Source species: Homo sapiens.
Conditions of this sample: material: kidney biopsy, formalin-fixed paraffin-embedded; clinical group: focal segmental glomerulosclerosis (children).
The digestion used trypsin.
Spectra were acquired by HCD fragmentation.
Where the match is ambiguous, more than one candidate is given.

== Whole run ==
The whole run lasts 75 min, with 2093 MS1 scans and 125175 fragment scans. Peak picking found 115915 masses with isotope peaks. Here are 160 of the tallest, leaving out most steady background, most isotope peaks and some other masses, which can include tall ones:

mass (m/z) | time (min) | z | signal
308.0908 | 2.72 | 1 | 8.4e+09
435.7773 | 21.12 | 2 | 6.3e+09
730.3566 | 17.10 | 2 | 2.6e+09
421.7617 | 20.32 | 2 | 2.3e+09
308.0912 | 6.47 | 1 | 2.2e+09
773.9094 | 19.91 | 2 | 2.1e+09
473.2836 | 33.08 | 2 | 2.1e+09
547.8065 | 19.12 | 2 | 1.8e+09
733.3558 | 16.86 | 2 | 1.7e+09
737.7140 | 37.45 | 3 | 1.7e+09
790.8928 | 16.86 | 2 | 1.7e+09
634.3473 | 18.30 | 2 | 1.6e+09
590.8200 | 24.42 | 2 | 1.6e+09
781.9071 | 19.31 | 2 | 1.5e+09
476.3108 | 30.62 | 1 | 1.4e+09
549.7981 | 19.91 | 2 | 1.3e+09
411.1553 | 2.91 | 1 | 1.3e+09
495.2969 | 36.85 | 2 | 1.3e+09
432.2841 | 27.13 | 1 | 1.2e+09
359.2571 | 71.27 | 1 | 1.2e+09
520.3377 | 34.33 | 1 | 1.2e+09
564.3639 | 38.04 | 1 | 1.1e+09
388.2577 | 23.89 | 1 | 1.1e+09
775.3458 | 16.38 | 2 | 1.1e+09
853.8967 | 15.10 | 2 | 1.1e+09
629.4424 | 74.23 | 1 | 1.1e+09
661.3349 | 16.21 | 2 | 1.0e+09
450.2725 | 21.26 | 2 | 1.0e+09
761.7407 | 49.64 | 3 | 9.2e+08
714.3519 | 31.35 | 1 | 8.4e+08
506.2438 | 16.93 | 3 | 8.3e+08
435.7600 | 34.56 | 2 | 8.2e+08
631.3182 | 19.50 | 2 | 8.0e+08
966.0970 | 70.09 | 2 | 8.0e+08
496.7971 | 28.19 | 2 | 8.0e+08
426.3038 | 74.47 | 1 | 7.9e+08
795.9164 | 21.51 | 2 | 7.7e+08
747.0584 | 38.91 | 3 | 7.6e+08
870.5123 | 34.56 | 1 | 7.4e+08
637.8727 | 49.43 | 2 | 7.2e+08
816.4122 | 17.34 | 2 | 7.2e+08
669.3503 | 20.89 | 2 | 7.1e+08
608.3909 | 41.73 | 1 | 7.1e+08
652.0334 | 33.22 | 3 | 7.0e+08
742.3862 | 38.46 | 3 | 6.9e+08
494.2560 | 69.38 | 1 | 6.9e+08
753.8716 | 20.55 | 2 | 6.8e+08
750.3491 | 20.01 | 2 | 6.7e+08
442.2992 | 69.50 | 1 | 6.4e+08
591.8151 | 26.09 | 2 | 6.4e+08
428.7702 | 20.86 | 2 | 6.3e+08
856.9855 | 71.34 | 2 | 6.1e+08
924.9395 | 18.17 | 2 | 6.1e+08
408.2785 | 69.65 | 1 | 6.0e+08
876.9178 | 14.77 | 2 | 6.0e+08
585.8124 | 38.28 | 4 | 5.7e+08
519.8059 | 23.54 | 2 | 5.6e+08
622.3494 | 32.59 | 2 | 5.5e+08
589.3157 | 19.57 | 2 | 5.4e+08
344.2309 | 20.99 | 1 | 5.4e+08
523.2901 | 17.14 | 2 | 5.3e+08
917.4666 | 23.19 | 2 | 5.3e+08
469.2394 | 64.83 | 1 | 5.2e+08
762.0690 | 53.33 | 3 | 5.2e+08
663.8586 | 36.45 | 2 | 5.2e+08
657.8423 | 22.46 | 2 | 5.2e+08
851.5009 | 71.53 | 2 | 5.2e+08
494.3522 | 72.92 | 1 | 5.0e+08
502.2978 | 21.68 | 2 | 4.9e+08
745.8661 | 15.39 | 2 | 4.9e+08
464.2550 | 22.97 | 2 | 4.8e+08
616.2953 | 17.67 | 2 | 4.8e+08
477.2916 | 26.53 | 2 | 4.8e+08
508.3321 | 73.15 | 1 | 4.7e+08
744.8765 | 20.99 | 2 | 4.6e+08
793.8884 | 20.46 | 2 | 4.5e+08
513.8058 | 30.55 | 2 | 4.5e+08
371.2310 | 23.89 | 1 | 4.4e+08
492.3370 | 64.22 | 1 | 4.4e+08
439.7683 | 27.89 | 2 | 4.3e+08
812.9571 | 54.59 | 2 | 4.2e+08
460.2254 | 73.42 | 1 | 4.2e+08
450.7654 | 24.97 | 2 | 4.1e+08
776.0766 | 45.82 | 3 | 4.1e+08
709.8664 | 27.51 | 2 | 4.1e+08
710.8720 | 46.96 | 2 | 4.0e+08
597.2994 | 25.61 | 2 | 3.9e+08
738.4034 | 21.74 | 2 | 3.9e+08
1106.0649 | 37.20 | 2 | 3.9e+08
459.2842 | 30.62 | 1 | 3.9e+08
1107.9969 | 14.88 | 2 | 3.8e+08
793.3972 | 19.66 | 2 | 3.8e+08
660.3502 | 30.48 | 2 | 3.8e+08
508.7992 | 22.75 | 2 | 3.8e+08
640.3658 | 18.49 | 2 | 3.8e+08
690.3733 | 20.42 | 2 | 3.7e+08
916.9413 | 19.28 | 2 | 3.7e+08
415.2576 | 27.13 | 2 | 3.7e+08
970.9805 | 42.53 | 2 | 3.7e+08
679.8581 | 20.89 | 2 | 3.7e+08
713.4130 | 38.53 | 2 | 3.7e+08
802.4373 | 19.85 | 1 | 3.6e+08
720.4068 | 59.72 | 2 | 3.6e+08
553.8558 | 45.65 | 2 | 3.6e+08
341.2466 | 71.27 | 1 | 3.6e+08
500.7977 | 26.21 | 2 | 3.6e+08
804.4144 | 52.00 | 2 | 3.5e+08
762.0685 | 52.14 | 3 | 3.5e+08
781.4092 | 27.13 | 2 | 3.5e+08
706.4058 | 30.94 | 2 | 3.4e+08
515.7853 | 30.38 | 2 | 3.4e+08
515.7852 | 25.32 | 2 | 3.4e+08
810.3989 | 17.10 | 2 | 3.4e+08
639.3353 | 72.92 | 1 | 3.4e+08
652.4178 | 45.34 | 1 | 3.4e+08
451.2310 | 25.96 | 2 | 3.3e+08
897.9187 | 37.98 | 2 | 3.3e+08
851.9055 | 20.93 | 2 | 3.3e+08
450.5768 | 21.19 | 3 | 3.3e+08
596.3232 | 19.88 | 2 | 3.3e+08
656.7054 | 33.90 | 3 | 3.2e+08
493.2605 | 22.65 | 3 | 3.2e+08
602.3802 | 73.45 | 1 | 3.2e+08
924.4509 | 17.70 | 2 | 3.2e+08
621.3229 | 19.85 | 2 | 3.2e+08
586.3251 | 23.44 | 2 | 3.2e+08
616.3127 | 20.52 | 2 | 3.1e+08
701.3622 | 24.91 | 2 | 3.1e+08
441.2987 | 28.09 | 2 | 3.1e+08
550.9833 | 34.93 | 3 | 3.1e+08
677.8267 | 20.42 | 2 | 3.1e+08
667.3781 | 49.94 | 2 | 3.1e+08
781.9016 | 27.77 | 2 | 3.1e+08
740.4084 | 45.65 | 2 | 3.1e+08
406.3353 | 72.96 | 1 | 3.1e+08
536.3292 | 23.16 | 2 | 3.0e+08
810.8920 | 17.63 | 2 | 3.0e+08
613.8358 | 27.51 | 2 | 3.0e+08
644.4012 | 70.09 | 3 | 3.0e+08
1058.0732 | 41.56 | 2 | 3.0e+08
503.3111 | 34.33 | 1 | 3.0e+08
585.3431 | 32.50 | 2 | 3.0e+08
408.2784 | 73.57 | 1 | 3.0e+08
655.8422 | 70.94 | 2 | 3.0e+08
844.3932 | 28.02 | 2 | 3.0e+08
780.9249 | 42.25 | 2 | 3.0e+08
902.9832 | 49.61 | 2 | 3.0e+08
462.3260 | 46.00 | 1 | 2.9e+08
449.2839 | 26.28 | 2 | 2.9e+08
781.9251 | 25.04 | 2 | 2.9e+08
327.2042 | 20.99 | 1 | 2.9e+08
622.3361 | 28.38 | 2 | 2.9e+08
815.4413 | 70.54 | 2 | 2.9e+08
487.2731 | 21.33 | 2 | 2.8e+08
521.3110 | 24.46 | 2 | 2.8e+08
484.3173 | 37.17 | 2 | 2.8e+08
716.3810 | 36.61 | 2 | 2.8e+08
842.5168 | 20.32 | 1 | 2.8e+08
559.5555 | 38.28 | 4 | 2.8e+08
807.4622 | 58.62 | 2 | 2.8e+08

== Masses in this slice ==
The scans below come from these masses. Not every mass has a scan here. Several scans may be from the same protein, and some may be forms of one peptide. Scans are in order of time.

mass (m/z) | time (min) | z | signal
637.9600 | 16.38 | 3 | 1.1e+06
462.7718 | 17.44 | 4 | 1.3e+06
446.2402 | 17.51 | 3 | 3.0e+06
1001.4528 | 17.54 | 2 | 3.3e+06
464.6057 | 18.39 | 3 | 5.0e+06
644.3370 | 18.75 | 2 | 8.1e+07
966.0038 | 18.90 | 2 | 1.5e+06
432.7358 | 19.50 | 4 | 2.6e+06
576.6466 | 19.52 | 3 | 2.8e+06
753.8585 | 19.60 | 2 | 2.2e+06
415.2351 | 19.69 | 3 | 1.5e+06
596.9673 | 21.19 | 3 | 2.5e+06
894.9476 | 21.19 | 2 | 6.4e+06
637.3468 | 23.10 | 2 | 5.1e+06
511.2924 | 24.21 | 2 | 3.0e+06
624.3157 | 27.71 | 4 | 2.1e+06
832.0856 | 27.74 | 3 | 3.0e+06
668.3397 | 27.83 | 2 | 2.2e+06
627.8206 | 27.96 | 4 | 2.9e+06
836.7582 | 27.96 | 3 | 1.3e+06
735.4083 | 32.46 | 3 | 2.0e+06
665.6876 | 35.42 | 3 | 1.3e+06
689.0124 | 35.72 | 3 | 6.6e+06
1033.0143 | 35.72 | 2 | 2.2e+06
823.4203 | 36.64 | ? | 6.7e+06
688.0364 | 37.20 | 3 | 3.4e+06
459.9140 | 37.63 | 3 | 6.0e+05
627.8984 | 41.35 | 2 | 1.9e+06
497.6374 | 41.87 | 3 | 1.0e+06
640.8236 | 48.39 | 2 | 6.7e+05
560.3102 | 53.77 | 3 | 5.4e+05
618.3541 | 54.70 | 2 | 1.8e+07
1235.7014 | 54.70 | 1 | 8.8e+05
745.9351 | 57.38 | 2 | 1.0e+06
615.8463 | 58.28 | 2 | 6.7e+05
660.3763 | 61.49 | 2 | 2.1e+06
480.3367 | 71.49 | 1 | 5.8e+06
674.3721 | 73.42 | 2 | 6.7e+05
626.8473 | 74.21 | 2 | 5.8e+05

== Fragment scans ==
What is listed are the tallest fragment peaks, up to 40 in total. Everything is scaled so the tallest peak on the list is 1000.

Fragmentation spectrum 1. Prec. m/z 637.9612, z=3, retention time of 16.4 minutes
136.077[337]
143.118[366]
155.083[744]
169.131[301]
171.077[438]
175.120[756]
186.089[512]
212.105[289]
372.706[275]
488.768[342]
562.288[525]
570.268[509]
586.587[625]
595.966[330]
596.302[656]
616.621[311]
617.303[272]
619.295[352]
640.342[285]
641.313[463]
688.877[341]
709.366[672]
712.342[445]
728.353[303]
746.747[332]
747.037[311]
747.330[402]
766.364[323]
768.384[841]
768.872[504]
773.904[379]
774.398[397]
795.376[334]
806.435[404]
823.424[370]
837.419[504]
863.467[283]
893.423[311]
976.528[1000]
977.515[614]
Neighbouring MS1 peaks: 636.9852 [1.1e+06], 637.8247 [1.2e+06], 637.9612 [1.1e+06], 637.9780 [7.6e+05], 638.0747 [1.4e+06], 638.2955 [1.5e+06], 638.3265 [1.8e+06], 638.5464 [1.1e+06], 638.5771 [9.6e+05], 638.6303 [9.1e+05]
Ions assigned: 175.120 y1, 562.288 b4, 570.268 y4, 641.313 y5, 709.366 b5, 712.342 y6, 747.330 y12++, 795.376 y7-CH4SO, 837.419 b6
Best match: K[+14.0157]FEE[+14.0157]FQTDM[+15.9949]AAHEER
How sure: likely, 70%
Could also be: K[+14.0157]FE[+14.0157]EFQTDM[+15.9949]AAHEER (long shot, 20%)

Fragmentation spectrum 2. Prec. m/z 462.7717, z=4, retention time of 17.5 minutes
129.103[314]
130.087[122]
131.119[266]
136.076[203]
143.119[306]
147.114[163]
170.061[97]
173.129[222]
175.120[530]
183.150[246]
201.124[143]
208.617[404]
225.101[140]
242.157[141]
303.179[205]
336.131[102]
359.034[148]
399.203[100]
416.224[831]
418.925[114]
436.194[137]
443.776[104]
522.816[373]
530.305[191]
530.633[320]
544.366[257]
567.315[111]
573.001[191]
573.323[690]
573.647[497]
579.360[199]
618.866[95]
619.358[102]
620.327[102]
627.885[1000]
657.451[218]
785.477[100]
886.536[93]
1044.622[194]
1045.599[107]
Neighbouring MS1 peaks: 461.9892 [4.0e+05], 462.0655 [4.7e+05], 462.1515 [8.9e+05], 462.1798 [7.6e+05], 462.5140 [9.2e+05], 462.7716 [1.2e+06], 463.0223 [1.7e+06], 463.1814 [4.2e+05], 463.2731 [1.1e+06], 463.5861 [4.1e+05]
Ions assigned: 175.120 y1, 418.925 y11+++, 443.776 y7++, 522.816 y9++, 544.366 y4, 579.360 y10++, 618.866 y11-H2O++, 619.358 y11-NH3++, 627.885 y11++, 657.451 y5, 886.536 y7, 1044.622 y9
Best match: LQQSHPLSATQIQVK[+14.0157]R
How sure: toss-up, 40%

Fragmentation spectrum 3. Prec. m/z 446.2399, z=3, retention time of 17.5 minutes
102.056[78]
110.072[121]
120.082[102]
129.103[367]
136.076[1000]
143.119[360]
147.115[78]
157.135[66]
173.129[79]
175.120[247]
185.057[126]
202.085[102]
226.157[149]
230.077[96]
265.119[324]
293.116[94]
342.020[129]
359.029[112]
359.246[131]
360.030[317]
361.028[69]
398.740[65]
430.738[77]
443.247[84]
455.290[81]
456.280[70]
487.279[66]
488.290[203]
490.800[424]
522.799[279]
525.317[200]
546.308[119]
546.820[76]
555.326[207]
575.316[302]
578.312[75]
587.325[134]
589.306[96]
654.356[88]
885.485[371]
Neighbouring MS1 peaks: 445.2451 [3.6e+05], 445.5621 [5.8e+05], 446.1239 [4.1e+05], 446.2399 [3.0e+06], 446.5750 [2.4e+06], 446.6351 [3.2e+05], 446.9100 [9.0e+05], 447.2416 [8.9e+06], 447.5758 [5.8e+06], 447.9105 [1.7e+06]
Ions assigned: 102.056 imm(E), 136.076 imm(Y), 175.120 y1, 265.119 a2, 293.116 b2, 398.740 y7-CH4SO++, 430.738 y7++, 456.280 int EALK[+14.0157], 487.279 y8++, 490.800 y9-CH4SO++, 522.799 y9++, 525.317 y5-CH4SO, 578.312 y10-H2O++, 587.325 y10++, 589.306 y5, 654.356 y6-CH4SO
Best match: YEALK[+14.0157]EPM[+15.9949]VAR
How sure: toss-up, 55%
Could also be: YEALKE[+14.0157]PM[+15.9949]VAR (long shot, 20%); YEALK[+14.0157]EP[+15.9949]MVAR (long shot, 10%)

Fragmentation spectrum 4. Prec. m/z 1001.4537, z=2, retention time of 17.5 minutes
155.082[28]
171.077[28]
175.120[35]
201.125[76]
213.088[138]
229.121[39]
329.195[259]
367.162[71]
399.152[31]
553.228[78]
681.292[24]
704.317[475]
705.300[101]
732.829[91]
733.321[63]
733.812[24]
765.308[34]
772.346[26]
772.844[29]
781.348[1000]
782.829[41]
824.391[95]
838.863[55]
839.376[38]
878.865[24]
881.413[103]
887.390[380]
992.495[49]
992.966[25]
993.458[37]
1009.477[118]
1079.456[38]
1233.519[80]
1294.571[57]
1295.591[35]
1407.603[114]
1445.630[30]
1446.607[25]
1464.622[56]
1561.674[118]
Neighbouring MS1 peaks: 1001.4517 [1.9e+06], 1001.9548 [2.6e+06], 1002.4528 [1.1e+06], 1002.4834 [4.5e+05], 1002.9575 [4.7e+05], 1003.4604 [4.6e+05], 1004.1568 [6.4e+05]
Ions assigned: 155.082 int PG, 171.077 int GP[+15.9949], 175.120 y1, 201.125 a2, 213.088 int PD, 229.121 b2, 329.195 y3, 367.162 int PDPG, 399.152 int P[+15.9949]P[+15.9949]GD, 553.228 int PGP[+15.9949]P[+15.9949]GD, 704.317 y14++, 732.829 y15++, 772.346 y16-H2O++, 772.844 y16-NH3++, 781.348 y16++, 824.391 y8, 838.863 y17++, 878.865 y18-NH3++, 881.413 y9, 887.390 y18++, 1009.477 y10, 1294.571 y13, 1407.603 y14, 1445.630 b15, 1446.607 y15-H2O, 1464.622 y15, 1561.674 y16
Best match: DIPDPGP[+15.9949]P[+15.9949]GDQGPP[+15.9949]GP[+15.9949]DGPR
How sure: toss-up, 45%
Could also be: DIPDPGP[+15.9949]P[+15.9949]GDQGP[+15.9949]P[+15.9949]GPDGPR (long shot, 30%)

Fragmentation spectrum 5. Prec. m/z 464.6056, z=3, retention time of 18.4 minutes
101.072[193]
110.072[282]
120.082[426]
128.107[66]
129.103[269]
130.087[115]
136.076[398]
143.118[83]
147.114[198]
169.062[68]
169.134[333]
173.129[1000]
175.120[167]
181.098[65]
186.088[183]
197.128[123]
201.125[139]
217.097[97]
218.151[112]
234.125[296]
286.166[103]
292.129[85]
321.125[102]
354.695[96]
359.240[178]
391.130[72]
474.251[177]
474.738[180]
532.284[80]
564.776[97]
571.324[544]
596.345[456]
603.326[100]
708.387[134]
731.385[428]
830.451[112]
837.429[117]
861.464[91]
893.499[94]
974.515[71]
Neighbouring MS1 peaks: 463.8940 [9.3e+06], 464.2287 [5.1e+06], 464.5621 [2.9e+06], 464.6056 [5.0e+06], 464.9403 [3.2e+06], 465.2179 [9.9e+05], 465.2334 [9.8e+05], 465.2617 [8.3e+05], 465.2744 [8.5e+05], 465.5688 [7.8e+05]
Ions assigned: nothing assigned
Best match: none found

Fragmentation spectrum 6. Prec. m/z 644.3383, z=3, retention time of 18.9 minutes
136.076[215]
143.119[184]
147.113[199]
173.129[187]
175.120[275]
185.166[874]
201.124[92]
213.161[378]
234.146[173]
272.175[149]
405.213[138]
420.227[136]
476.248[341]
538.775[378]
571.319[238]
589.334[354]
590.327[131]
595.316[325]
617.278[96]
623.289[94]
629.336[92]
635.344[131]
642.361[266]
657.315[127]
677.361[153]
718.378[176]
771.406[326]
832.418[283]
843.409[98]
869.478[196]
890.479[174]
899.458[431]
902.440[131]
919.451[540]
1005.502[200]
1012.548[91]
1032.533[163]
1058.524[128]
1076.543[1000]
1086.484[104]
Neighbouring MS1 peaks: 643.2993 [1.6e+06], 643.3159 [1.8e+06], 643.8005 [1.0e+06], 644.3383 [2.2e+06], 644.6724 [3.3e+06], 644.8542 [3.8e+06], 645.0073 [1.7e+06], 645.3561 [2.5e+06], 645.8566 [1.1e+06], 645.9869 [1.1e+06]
Ions assigned: 175.120 y1, 405.213 y3, 476.248 y4, 571.319 b5, 589.334 y5, 642.361 b6, 718.378 y6, 771.406 b7, 832.418 y7, 899.458 b8, 919.451 y8, 1012.548 b9, 1032.533 y9
Best match: K[+14.0157]ATQQAEQLSNELATER
How sure: very likely, 90%

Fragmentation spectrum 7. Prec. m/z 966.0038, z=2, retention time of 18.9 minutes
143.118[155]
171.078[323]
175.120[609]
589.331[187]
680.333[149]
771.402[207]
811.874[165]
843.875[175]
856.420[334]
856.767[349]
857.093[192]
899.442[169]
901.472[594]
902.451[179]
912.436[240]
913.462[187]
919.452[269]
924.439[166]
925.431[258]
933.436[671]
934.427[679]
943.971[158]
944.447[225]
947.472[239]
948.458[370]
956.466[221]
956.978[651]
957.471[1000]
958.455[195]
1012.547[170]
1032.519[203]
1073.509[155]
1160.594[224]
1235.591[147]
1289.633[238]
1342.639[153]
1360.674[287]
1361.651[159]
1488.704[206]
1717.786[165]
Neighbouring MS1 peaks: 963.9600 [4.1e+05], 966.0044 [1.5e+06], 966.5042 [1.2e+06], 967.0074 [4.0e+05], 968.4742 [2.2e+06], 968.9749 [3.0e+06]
Same neutral mass as scan 6, at another charge and at about the same time. Shared peaks include scan 6's b7, b9, y1, y5, y8 and y9.
Ions assigned: 175.120 y1, 589.331 y5, 771.402 b7, 919.452 y8, 956.978 precursor-H2O++, 957.471 precursor-NH3++, 1012.547 b9, 1032.519 y9, 1160.594 y10, 1289.633 y11, 1342.639 b12, 1360.674 y12
Best match: K[+14.0157]ATQQAEQLSNELATER
How sure: very likely, 90%

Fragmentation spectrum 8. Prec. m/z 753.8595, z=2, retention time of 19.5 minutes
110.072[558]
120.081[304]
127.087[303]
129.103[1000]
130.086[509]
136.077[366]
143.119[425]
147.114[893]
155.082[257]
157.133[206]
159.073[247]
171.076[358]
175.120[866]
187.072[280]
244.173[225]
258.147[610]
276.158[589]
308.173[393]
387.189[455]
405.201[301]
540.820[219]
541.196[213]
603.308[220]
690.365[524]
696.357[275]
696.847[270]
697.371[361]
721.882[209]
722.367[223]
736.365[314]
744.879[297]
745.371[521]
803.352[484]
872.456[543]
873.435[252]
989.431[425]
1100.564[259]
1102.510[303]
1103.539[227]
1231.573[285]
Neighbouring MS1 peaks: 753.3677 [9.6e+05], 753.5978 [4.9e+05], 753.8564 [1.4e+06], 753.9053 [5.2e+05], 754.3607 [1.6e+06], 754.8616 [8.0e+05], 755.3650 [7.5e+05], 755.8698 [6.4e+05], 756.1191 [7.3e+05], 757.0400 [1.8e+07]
Ions assigned: 129.103 y1-H2O, 130.086 y1-NH3, 147.114 y1, 187.072 b2, 258.147 y2-H2O, 276.158 y2, 387.189 y3-H2O, 405.201 y3, 603.308 y9++, 803.352 b7, 989.431 b8, 1102.510 b9
Best match: DADETK[+14.0157]EWIEEK
How sure: toss-up, 55%
Could also be: DADETKE[+14.0157]WIEEK (long shot, 20%); DADE[+14.0157]TKEWIEEK (long shot, 15%)

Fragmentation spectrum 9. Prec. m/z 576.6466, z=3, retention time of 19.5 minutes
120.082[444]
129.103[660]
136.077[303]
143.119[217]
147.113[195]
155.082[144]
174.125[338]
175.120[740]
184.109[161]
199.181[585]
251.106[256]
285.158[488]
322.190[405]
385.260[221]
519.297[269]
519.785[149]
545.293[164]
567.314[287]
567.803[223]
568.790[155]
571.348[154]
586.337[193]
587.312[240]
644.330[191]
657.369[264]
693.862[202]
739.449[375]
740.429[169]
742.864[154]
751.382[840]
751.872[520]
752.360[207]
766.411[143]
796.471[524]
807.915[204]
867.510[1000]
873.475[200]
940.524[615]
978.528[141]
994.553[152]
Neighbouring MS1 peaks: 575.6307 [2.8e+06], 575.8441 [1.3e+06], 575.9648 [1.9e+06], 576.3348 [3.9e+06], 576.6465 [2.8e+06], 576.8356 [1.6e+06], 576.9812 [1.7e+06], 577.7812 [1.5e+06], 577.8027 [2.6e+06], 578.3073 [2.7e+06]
Ions assigned: 136.077 imm(Y), 175.120 y1, 199.181 a2, 587.312 y10++, 644.330 y11++, 693.862 y12++, 742.864 y13-NH3++, 751.382 y13++, 807.915 y14++, 873.475 y8
Best match: LIDVNHYAK[+14.0157]DEVAAR
How sure: toss-up, 50%
Could also be: LIDVNHYAKDE[+14.0157]VAAR (long shot, 20%); LIDVNHYAKD[+14.0157]EVAAR (long shot, 15%)

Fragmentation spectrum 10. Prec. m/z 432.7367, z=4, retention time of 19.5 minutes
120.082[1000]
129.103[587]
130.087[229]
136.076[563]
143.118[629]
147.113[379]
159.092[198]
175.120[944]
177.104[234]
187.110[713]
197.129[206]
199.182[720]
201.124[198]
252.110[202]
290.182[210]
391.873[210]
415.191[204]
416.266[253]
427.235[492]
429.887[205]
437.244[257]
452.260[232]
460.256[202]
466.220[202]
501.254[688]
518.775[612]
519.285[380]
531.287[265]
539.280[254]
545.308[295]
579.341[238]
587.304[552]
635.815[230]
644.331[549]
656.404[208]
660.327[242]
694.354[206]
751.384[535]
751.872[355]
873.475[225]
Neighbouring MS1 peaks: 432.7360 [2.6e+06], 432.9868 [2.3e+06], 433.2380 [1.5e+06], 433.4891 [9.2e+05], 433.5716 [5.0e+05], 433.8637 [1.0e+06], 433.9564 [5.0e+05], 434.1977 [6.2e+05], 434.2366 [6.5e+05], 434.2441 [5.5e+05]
Ions assigned: 136.076 imm(Y), 175.120 y1, 199.182 a2, 252.110 int NH, 391.873 y10+++, 416.266 y4, 429.887 y11+++, 437.244 y8++, 501.254 y13+++, 518.775 y9++, 545.308 y5, 587.304 y10++, 635.815 y11-NH3++, 644.331 y11++, 660.327 y6, 751.384 y13++, 873.475 y8
Best match: LIDVNHYAK[+14.0157]DEVAAR
How sure: very likely, 85%

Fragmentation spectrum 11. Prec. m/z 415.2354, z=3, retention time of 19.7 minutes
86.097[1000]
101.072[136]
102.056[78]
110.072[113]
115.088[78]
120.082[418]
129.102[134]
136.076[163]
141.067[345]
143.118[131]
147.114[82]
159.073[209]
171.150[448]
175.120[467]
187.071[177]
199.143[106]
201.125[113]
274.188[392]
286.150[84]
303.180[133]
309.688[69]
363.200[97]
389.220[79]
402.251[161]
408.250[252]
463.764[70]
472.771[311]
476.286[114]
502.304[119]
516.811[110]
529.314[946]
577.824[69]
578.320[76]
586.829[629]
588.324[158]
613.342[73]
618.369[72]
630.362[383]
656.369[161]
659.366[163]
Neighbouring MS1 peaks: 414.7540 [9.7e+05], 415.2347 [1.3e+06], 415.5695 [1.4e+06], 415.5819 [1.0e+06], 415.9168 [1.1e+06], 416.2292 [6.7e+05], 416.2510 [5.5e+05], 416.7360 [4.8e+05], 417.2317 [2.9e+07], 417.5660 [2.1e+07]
Ions assigned: 86.097 imm(L/I), 101.072 imm(Q), 102.056 imm(E), 175.120 y1, 187.071 b2, 286.150 y2-NH3, 303.180 y2, 402.251 y3, 408.250 y6++, 463.764 y7-H2O++, 472.771 y7++, 529.314 y8++, 577.824 y9-H2O++, 578.320 y9-NH3++, 586.829 y9++, 588.324 y4, 656.369 b6, 659.366 y5
Best match: ADLEK[+28.0313]AWVQR
How sure: very likely, 90%

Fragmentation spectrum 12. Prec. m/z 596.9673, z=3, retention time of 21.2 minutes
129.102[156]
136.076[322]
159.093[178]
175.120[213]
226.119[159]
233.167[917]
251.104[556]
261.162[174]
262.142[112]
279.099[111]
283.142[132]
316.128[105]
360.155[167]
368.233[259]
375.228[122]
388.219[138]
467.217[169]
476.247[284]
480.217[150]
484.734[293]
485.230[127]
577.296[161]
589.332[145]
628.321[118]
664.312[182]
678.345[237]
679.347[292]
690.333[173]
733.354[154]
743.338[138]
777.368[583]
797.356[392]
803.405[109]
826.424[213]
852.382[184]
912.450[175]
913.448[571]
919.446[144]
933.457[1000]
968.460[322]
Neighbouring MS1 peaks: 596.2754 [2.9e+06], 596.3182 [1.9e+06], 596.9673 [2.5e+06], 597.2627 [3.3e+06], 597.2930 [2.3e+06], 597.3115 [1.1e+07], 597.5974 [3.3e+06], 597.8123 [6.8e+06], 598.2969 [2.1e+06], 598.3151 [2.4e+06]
Compared with scan 7, the neutral mass is about 142.11 Da lighter. Shared peaks include that scan's y1, y5 and y8.
Ions assigned: 175.120 y1, 283.142 b3-H2O, 476.247 y4, 589.332 y5, 919.446 y8
Best match: ATQQAEQLSNELATER
How sure: very likely, 90%

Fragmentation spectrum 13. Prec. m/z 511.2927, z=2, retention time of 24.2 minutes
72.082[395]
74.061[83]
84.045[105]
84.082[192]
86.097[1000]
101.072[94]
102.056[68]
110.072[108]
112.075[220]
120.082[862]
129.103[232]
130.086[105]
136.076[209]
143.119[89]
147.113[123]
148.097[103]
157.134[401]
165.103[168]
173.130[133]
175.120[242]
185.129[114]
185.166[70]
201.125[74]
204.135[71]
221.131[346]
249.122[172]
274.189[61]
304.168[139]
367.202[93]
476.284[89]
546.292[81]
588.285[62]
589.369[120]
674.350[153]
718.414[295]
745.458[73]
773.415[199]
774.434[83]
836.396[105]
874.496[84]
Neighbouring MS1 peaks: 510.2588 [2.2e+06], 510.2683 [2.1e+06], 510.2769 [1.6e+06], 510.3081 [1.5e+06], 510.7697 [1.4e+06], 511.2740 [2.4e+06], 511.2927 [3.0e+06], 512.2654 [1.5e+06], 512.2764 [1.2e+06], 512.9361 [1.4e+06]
Ions assigned: 74.061 imm(T), 84.045 imm(E-H2O), 86.097 imm(L/I), 102.056 imm(E), 120.082 imm(F), 175.120 y1, 304.168 b2, 476.284 y4, 546.292 b4, 589.369 y5, 718.414 y6, 874.496 y7
Best match: FK[+27.9949]ELSTLR
How sure: likely, 80%
Could also be: [+27.9949]-FKELSTLR (long shot, 10%)

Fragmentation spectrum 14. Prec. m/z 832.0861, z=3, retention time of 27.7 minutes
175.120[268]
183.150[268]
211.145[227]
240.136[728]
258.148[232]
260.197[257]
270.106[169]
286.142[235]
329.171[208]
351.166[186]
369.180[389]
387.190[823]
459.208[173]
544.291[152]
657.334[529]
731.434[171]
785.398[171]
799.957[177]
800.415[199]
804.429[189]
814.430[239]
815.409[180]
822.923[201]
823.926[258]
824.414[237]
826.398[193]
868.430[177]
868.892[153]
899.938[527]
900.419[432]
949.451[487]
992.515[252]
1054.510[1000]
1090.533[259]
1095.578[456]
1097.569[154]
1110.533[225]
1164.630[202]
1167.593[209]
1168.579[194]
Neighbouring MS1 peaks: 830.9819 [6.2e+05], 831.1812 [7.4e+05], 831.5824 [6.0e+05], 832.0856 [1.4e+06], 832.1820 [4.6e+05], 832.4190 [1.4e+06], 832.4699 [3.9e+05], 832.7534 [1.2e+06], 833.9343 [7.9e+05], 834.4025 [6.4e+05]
Ions assigned: 183.150 int PI-CO, 211.145 int PI, 240.136 b2-H2O, 258.148 b2, 260.197 y2, 369.180 b3-H2O, 387.190 b3, 731.434 y7, 826.398 precursor-NH3+++, 899.938 y17++, 949.451 y18++, 1054.510 y20++, 1090.533 y10, 1110.533 y21-NH3++
Best match: EKEPIVGSTDYGKDEDSAEALLK
How sure: very likely, 90%

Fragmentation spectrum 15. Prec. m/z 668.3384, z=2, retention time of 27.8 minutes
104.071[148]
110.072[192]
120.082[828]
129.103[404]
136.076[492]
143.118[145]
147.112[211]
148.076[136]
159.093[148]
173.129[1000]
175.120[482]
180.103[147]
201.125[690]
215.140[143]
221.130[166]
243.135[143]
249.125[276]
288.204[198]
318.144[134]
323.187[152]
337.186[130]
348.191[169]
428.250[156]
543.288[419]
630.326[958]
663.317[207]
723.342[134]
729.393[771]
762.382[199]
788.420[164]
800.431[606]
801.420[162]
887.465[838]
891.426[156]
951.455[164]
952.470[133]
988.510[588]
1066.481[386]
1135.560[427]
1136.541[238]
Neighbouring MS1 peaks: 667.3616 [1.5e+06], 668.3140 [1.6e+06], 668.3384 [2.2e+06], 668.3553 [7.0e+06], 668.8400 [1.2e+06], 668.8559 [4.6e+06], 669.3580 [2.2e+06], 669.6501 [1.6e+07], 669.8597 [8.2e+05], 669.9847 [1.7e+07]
Ions assigned: 129.103 a2, 175.120 y1, 788.420 y7, 951.455 y8, 1066.481 y9
Best match: GVIDM[+31.9898]GNSLIER
How sure: toss-up, 40%

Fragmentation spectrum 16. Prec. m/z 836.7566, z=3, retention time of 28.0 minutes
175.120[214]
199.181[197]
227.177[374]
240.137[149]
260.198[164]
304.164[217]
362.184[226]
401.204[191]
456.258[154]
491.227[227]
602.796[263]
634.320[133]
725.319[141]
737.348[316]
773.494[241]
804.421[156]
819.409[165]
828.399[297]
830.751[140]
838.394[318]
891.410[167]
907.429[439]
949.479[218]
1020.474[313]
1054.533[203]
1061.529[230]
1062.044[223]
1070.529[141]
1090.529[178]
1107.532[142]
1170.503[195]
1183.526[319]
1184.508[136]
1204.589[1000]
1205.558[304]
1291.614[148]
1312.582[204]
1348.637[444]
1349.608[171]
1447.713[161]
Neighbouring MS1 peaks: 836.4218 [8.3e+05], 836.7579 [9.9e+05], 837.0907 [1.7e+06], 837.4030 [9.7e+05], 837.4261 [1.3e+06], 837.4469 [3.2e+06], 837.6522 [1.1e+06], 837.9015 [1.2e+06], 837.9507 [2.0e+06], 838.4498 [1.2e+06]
Ions assigned: nothing assigned
Best match: unassigned

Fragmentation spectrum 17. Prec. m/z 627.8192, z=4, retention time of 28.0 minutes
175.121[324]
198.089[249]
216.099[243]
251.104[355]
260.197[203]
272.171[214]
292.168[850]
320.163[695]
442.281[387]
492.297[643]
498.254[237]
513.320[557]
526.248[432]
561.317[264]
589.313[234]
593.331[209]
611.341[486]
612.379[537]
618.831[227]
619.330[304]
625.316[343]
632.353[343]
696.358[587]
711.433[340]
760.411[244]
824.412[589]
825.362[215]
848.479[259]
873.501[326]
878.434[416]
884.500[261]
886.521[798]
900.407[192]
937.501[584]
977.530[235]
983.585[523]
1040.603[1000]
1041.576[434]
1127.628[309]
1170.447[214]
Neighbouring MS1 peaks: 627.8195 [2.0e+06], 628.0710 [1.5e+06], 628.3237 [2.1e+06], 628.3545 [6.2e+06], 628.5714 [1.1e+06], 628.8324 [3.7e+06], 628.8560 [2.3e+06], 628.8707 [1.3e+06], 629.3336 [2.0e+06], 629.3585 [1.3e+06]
Ions assigned: 260.197 y2, 498.254 b4, 593.331 b5-H2O, 611.341 b5, 937.501 b9-H2O
Best match: EK[+14.0157]EPIVGSTDYGKDEDSAEALLK
How sure: long shot, 25%
Could also be: EKE[+14.0157]PIVGSTDYGKDEDSAEALLK (long shot, 10%); E[+14.0157]KEPIVGSTDYGKDEDSAEALLK (long shot, 10%)

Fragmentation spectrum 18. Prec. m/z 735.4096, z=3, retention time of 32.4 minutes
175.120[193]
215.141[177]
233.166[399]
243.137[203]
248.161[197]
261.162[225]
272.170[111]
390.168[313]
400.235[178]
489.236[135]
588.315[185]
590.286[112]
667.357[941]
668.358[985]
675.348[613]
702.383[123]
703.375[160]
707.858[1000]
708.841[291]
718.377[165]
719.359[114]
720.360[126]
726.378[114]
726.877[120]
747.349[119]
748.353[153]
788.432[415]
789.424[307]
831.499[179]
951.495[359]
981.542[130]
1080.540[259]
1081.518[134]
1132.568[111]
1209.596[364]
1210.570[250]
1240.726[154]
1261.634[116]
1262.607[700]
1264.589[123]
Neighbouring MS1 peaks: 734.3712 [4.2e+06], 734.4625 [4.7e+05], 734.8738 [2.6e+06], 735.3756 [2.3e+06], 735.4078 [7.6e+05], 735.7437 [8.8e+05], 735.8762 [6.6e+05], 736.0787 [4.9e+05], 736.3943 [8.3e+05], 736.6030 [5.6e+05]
Ions assigned: 215.141 a2, 243.137 b2, 789.424 y15++, 831.499 y8, 981.542 y19++, 1132.568 b11, 1240.726 y12
Best match: LEAELAAHEPAIQGVLDTGK[+14.0157]K
How sure: long shot, 25%
Could also be: LEAELAAHEPAIQGVLD[+14.0157]TGKK (long shot, 5%)

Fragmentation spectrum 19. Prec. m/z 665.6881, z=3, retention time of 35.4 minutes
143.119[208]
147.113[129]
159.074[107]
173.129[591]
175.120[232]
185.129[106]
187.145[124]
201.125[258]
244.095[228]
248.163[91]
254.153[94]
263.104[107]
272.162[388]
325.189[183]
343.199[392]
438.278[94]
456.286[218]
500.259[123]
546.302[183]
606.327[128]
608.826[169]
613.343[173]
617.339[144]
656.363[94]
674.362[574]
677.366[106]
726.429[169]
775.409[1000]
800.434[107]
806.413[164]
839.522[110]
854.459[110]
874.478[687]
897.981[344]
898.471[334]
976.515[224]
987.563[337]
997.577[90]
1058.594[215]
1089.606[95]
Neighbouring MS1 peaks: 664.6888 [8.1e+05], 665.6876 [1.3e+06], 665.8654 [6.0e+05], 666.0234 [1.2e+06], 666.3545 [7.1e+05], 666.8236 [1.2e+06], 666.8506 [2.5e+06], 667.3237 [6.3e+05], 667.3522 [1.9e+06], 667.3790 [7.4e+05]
Ions assigned: nothing assigned
Best match: no peptide assigned

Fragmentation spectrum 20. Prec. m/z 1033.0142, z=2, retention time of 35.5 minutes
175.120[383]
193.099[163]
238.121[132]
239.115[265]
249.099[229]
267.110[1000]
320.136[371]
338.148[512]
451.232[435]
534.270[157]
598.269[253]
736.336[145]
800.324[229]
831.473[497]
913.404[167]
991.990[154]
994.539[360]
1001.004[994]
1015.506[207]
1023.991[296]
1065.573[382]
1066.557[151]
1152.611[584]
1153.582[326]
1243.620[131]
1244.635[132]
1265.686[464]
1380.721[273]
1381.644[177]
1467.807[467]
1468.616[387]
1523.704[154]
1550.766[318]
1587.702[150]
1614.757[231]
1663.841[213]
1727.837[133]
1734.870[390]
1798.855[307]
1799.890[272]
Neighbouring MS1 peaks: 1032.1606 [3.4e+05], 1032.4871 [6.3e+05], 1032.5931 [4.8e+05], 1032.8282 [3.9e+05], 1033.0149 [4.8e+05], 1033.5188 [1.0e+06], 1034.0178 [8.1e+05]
Ions assigned: 175.120 y1, 239.115 a2, 249.099 b2-H2O, 267.110 b2, 320.136 b3-H2O, 338.148 b3, 451.232 b4, 534.270 b5-CH4SO, 598.269 b5, 800.324 b7, 831.473 y8, 913.404 b8, 994.539 y9, 1001.004 precursor-CH4SO++, 1023.991 precursor-H2O++, 1065.573 y10, 1152.611 y11, 1265.686 y12, 1380.721 y13
Best match: HEALM[+15.9949]SDLSAYGSSIQALR
How sure: near certain, 99%

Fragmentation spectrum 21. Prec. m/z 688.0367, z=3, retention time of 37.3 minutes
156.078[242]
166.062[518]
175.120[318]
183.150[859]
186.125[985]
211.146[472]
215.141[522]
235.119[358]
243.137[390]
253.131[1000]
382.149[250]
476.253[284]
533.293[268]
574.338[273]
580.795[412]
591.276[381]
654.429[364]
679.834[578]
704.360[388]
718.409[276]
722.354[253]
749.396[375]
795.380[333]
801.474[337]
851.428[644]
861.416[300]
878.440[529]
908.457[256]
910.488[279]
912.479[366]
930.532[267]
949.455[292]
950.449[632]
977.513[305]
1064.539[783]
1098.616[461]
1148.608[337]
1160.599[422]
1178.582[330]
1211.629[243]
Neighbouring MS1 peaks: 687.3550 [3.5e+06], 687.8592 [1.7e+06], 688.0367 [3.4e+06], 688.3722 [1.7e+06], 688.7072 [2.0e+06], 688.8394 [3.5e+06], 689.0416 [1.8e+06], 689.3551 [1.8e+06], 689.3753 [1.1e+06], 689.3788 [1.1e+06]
Ions assigned: 186.125 y2-H2O, 215.141 a2, 243.137 b2, 533.293 y5, 910.488 y18++, 930.532 y9, 1098.616 y11
Best match: LEAELAAHEPAIQGVLDTGK
How sure: toss-up, 60%

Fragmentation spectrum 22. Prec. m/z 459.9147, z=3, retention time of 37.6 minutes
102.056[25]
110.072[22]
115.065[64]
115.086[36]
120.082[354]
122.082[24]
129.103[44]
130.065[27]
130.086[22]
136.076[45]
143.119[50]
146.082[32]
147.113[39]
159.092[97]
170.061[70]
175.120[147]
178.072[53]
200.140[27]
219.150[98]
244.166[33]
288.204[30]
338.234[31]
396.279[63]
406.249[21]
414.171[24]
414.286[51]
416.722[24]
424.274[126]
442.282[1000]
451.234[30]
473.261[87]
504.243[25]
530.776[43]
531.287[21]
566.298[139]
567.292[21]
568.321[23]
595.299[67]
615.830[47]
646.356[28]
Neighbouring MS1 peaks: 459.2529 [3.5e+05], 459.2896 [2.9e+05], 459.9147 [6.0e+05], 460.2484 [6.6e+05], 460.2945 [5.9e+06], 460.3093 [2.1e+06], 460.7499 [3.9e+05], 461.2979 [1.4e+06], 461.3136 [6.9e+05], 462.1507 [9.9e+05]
Ions assigned: 120.082 imm(F), 159.092 imm(W), 175.120 y1, 219.150 a2, 416.722 y6++, 442.282 int LWK[+14.0157], 473.261 y7++, 504.243 y4, 530.776 y8++, 566.298 y9++, 615.830 y10++, 646.356 y5
Best match: FVADLWK[+14.0157]DVDR
How sure: very likely, 85%

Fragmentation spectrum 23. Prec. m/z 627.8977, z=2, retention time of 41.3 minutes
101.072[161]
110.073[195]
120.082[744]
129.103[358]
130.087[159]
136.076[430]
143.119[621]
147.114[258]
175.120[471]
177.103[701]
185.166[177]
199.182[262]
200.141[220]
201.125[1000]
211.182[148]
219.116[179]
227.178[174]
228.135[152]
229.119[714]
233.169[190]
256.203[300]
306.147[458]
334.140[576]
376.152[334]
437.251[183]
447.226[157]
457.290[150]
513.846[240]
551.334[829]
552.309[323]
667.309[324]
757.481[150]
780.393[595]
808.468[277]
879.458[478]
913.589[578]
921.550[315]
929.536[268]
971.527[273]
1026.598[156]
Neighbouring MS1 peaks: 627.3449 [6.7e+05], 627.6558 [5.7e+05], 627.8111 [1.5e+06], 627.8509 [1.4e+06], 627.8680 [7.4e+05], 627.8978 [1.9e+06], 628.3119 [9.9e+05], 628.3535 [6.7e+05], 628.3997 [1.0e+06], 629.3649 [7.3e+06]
Ions assigned: 101.072 imm(Q), 129.103 y1-H2O, 130.087 y1-NH3, 147.114 y1, 201.125 a2, 229.119 b2, 457.290 y8++, 513.846 y9++, 757.481 y6, 913.589 y8
Best match: DLIGVQNLLK[+14.0157]K
How sure: long shot, 35%

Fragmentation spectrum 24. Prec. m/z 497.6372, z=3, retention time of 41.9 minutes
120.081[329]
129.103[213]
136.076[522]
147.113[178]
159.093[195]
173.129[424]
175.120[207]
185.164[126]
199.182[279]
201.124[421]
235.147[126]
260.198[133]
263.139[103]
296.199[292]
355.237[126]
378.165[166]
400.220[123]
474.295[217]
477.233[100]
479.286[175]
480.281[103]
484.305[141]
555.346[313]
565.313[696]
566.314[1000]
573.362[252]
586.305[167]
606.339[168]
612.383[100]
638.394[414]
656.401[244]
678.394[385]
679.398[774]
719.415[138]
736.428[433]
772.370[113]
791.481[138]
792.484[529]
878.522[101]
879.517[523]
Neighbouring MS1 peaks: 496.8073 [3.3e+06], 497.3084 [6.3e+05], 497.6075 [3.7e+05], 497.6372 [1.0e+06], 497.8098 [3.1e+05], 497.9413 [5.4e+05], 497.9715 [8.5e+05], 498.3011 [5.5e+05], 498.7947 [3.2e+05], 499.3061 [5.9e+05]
Ions assigned: 129.103 y1-H2O, 136.076 imm(Y), 147.113 y1, 260.198 y2, 378.165 int YVD, 474.295 y4, 477.233 int VYVD, 555.346 b5, 573.362 y5, 638.394 b6-H2O, 656.401 b6, 736.428 y6
Best match: VK[+28.0313]DLATVYVDVLK
How sure: very likely, 85%

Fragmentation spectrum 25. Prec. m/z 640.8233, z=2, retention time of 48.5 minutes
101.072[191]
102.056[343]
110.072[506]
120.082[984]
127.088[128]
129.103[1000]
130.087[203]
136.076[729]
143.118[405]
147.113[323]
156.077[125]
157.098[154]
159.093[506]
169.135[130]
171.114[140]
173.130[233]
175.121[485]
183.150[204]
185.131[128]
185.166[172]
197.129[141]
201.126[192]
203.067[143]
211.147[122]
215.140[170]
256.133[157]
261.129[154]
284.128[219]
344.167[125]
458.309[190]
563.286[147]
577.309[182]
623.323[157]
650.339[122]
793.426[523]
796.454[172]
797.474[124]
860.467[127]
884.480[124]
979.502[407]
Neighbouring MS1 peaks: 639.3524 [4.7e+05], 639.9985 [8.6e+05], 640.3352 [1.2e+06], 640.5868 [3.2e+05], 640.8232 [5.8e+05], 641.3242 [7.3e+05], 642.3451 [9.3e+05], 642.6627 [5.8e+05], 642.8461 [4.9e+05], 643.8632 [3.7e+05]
Ions assigned: 136.076 imm(Y), 159.093 imm(W), 175.121 y1, 203.067 b2, 284.128 b3-H2O, 458.309 y4, 793.426 y7, 979.502 y8
Best match: DSVWGYDLGLR
How sure: near certain, 99%

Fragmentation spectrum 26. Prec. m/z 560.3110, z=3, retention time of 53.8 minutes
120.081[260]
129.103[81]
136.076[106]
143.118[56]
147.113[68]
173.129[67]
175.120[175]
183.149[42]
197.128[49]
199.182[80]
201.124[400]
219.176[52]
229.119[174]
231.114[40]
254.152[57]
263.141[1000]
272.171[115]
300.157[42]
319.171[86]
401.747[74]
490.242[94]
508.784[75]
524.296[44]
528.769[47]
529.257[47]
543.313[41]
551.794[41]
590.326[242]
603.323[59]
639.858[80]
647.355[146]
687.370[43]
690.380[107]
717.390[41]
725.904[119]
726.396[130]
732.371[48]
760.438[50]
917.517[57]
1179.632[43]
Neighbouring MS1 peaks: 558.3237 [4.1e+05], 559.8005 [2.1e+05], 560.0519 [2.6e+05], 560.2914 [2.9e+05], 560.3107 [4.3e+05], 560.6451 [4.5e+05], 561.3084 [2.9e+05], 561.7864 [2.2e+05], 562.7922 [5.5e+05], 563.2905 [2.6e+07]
Ions assigned: 136.076 imm(Y), 175.120 y1, 201.124 a2, 229.119 b2, 300.157 b3, 319.171 y3, 401.747 y7++, 508.784 y9++, 590.326 y5, 639.858 y11++, 690.380 y12++, 717.390 y13-NH3++, 725.904 y13++, 917.517 y8, 1179.632 y10
Best match: DLATVYVDVLK[+28.0313]DSGR
How sure: very likely, 85%

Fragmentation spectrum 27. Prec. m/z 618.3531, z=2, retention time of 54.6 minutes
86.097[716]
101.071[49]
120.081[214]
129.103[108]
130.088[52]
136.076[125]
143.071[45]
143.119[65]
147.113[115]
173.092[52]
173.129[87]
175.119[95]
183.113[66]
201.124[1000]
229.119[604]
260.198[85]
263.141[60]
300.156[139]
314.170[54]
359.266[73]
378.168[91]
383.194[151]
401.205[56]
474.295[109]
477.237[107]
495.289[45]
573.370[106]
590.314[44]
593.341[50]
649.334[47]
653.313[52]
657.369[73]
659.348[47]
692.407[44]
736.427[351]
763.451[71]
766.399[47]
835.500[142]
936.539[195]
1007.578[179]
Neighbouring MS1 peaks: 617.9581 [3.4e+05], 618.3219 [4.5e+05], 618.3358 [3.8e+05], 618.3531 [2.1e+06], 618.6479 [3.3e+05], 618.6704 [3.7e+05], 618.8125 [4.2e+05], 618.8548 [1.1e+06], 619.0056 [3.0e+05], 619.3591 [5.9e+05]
Against scan 24, the neutral mass is about 255.20 Da lighter. Recurring here: scan 24's y1, y2, y4, y5 and y6. Shifted by that mass: that scan's b5 to 300.156 (b3 here), b6 to 401.205 (b4 here).
Ions assigned: 86.097 imm(L/I), 129.103 y1-H2O, 130.088 y1-NH3, 136.076 imm(Y), 147.113 y1, 173.092 int AT, 201.124 a2, 229.119 b2, 260.198 y2, 263.141 int VY, 300.156 b3, 314.170 int VDV, 359.266 y3, 378.168 int YVD, 383.194 b4-H2O, 401.205 b4, 474.295 y4, 477.237 int VYVD, 495.289 y9-H2O++, 573.370 y5, 736.427 y6, 835.500 y7, 936.539 y8, 1007.578 y9
Best match: DLATVYVDVLK
How sure: near certain, 99%

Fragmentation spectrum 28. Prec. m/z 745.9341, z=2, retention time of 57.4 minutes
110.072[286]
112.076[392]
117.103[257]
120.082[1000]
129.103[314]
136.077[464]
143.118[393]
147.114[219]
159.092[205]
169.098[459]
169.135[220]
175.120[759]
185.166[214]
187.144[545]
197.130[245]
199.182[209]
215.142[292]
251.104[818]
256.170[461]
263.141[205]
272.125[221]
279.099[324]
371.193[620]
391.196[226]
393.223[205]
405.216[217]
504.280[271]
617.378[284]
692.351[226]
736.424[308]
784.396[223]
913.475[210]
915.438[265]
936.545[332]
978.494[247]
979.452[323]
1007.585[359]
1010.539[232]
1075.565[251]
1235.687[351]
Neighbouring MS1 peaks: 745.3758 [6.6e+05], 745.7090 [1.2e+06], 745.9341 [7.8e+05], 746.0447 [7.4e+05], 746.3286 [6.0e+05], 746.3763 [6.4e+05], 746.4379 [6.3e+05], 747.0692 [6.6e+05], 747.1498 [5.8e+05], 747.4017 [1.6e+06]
Compared with scan 27, the neutral mass is about 255.16 Da heavier. Recurring here: scan 27's y1, y6, y8 and y9.
Ions assigned: 129.103 y1-H2O, 136.077 imm(Y), 147.114 y1, 256.170 b2, 371.193 b3, 736.424 y6, 936.545 y8, 1007.585 y9, 1235.687 y11
Best match: VK[+27.9949]DLATVYVDVLK
How sure: very likely, 90%

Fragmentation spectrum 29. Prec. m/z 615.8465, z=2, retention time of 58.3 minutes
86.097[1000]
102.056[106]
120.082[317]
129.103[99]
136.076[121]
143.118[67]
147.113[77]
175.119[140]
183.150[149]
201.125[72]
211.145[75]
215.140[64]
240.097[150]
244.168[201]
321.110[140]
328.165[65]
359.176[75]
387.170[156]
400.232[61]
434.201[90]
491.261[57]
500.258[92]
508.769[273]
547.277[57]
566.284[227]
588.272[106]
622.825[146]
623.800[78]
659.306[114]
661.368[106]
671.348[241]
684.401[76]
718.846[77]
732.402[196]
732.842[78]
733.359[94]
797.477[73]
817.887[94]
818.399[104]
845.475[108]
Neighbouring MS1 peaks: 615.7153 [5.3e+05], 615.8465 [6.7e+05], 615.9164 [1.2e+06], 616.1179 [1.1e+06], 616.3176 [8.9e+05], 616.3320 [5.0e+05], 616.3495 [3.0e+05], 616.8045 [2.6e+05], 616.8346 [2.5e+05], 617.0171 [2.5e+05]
Ions assigned: 86.097 imm(L/I), 102.056 imm(E), 129.103 y1-H2O, 136.076 imm(Y), 147.113 y1, 244.168 y2, 321.110 b2, 328.165 int AANA, 547.277 b4, 671.348 b6-H2O, 684.401 y7, 797.477 y8
Best match: [+27.9949]-YEILAANAIPK
How sure: very likely, 85%

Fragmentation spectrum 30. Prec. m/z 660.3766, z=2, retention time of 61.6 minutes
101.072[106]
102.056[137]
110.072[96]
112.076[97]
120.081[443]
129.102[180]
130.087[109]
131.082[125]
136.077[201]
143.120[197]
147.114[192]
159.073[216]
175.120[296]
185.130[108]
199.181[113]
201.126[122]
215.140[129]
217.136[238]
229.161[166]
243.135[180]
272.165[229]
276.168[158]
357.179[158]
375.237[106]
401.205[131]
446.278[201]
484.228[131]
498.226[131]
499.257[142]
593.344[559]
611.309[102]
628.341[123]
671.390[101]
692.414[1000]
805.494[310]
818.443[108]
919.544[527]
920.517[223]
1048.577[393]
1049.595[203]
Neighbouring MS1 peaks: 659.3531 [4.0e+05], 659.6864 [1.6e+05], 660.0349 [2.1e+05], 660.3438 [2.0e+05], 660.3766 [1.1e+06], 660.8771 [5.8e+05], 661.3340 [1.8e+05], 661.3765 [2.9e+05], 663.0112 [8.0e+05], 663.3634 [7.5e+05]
Ions assigned: 102.056 imm(E), 120.081 imm(F), 131.082 a2, 159.073 b2, 175.120 y1, 185.130 int AL, 201.126 int VT, 215.140 int LE-CO, 243.135 int LE, 272.165 b3, 276.168 y2, 357.179 int LEN, 375.237 y3, 401.205 b4, 446.278 y4, 498.226 b5-NH3, 593.344 y5, 611.309 b6-NH3, 628.341 b6, 692.414 y6, 805.494 y7, 919.544 y8, 1048.577 y9
Best match: SALENIVFAVTR
How sure: near certain, 99%

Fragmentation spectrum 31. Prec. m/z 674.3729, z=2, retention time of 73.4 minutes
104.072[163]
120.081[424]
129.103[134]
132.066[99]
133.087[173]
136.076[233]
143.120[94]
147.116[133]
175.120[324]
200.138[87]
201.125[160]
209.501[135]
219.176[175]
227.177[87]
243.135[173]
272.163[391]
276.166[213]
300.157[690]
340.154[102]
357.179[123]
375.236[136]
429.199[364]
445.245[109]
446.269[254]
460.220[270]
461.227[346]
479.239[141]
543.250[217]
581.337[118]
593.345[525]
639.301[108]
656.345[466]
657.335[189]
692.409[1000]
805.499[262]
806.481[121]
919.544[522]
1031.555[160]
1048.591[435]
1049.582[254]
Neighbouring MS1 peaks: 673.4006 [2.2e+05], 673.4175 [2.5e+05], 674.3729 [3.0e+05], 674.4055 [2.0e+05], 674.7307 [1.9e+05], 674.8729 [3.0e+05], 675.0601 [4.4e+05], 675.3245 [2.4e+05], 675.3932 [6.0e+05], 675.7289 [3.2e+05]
Compared with scan 30, the neutral mass is about 27.99 Da heavier. Recurring here: scan 30's y2, y3, y4, y5, y6, y7, y8 and y9. Moved by the same mass: that scan's b3 to 300.157, b4 to 429.199.
Ions assigned: 120.081 imm(F), 175.120 y1, 201.125 int VT, 243.135 int LE, 272.163 a3, 276.166 y2, 300.157 b3, 357.179 int LEN, 375.236 y3, 429.199 b4, 446.269 y4, 543.250 b5, 581.337 y10++, 593.345 y5, 639.301 b6-NH3, 692.409 y6, 805.499 y7, 919.544 y8, 1031.555 y9-NH3, 1048.591 y9
Best match: [+27.9949]-SALENIVFAVTR
How sure: very likely, 90%

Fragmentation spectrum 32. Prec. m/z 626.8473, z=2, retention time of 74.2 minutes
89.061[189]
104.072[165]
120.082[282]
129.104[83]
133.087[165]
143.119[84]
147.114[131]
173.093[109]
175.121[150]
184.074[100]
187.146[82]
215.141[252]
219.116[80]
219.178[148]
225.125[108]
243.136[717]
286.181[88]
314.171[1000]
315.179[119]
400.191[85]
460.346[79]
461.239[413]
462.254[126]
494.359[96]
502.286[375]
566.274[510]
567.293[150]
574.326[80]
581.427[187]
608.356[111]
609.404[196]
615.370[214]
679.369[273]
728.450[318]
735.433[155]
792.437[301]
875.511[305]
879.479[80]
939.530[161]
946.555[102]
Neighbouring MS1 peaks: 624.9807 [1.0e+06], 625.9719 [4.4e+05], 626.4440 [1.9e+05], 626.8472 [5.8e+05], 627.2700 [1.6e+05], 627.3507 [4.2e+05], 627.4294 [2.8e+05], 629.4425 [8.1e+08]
Ions assigned: 120.082 imm(F), 175.121 y1, 215.141 a2, 219.116 int AF, 225.125 b2-H2O, 243.136 b2, 286.181 a3, 314.171 b3, 461.239 b4, 566.274 y4, 574.326 b5, 679.369 y5, 728.450 y6-CH4SO, 792.437 y6, 875.511 y7-CH4SO, 939.530 y7, 946.555 y8-CH4SO
Best match: [+27.9949]-TIAFLLPM[+15.9949]FR
How sure: likely, 70%
Could also be: [+27.9949]-TIAFLLP[+15.9949]MFR (long shot, 15%)

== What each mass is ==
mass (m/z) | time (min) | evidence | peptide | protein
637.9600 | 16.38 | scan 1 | K[+14.0157]FEE[+14.0157]FQTDM[+15.9949]AAHEER (site uncertain) | SPTAN1
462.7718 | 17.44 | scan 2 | LQQSHPLSATQIQVK[+14.0157]R (only a guess) | SPTAN1, if the peptide is right
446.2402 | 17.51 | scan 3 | YEALK[+14.0157]EPM[+15.9949]VAR (site uncertain) | SPTAN1
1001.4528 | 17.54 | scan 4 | DIPDPGP[+15.9949]P[+15.9949]GDQGPP[+15.9949]GP[+15.9949]DGPR (only a guess) | COL4A4, if the peptide is right
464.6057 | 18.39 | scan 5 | unassigned | -
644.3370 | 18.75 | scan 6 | K[+14.0157]ATQQAEQLSNELATER | MYH11
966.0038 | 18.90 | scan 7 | K[+14.0157]ATQQAEQLSNELATER | MYH11
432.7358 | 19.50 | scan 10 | LIDVNHYAK[+14.0157]DEVAAR | SPTAN1
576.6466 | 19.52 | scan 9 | LIDVNHYAK[+14.0157]DEVAAR (site uncertain) | SPTAN1
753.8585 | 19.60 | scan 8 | DADETK[+14.0157]EWIEEK (site uncertain) | SPTAN1
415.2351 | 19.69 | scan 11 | ADLEK[+28.0313]AWVQR | SPTAN1
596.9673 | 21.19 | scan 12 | ATQQAEQLSNELATER | MYH11
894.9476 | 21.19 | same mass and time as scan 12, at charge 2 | ATQQAEQLSNELATER | MYH11
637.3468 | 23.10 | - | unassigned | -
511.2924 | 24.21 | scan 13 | FK[+27.9949]ELSTLR (site uncertain) | SPTAN1
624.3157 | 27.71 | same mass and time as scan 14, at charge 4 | EKEPIVGSTDYGKDEDSAEALLK | SPTAN1
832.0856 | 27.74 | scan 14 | EKEPIVGSTDYGKDEDSAEALLK | SPTAN1
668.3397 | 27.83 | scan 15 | GVIDM[+31.9898]GNSLIER (only a guess) | SPTAN1, if the peptide is right
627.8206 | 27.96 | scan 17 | EK[+14.0157]EPIVGSTDYGKDEDSAEALLK (only a guess) | SPTAN1, if the peptide is right
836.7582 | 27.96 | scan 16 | unassigned | -
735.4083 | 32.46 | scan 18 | LEAELAAHEPAIQGVLDTGK[+14.0157]K (only a guess) | SPTAN1, if the peptide is right
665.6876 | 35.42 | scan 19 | unassigned | -
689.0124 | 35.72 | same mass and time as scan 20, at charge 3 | HEALM[+15.9949]SDLSAYGSSIQALR | SPTAN1
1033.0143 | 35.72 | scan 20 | HEALM[+15.9949]SDLSAYGSSIQALR | SPTAN1
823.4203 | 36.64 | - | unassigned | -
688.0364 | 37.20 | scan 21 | LEAELAAHEPAIQGVLDTGK (uncertain) | SPTAN1, if the peptide is right
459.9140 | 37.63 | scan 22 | FVADLWK[+14.0157]DVDR | MYH11
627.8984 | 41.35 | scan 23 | DLIGVQNLLK[+14.0157]K (only a guess) | SPTAN1, if the peptide is right
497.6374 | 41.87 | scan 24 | VK[+28.0313]DLATVYVDVLK | APOA1
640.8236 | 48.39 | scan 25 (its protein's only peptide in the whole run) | DSVWGYDLGLR | MYORG (rests on one peptide)
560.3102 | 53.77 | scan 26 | DLATVYVDVLK[+28.0313]DSGR | APOA1
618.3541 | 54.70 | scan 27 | DLATVYVDVLK | APOA1
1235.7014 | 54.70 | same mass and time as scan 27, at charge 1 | DLATVYVDVLK | APOA1
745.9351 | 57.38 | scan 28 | VK[+27.9949]DLATVYVDVLK | APOA1
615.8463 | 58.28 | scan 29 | [+27.9949]-YEILAANAIPK | MYH11
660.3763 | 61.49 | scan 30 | SALENIVFAVTR | PDSS2
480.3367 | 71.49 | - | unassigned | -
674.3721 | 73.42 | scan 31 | [+27.9949]-SALENIVFAVTR | PDSS2
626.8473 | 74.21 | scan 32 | [+27.9949]-TIAFLLPM[+15.9949]FR (site uncertain) | DDX46

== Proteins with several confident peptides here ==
- Scans 1, 3, 8, 9, 10, 11, 13, 14 and 20: 8 peptides of Spectrin alpha chain, non-erythrocytic 1 (SPTAN1, Q13813). These scans cover residues 29-36, 190-204, 638-652, 766-776, 908-930, 932-950, 1241-1252 and 1428-1437 of its 2472 residues. Scans 2, 15, 17, 18, 21 and 23 may belong here too.
- Scans 6, 7, 12, 22 and 29: 4 peptides of Myosin-11 (MYH11, P35749). These scans cover residues 614-624, 728-738 and 1761-1777 of its 1972 residues.
- Scans 24, 26, 27 and 28: 3 peptides of Apolipoprotein A-I (APOA1, P02647). These scans cover residues 35-51 of its 267 residues.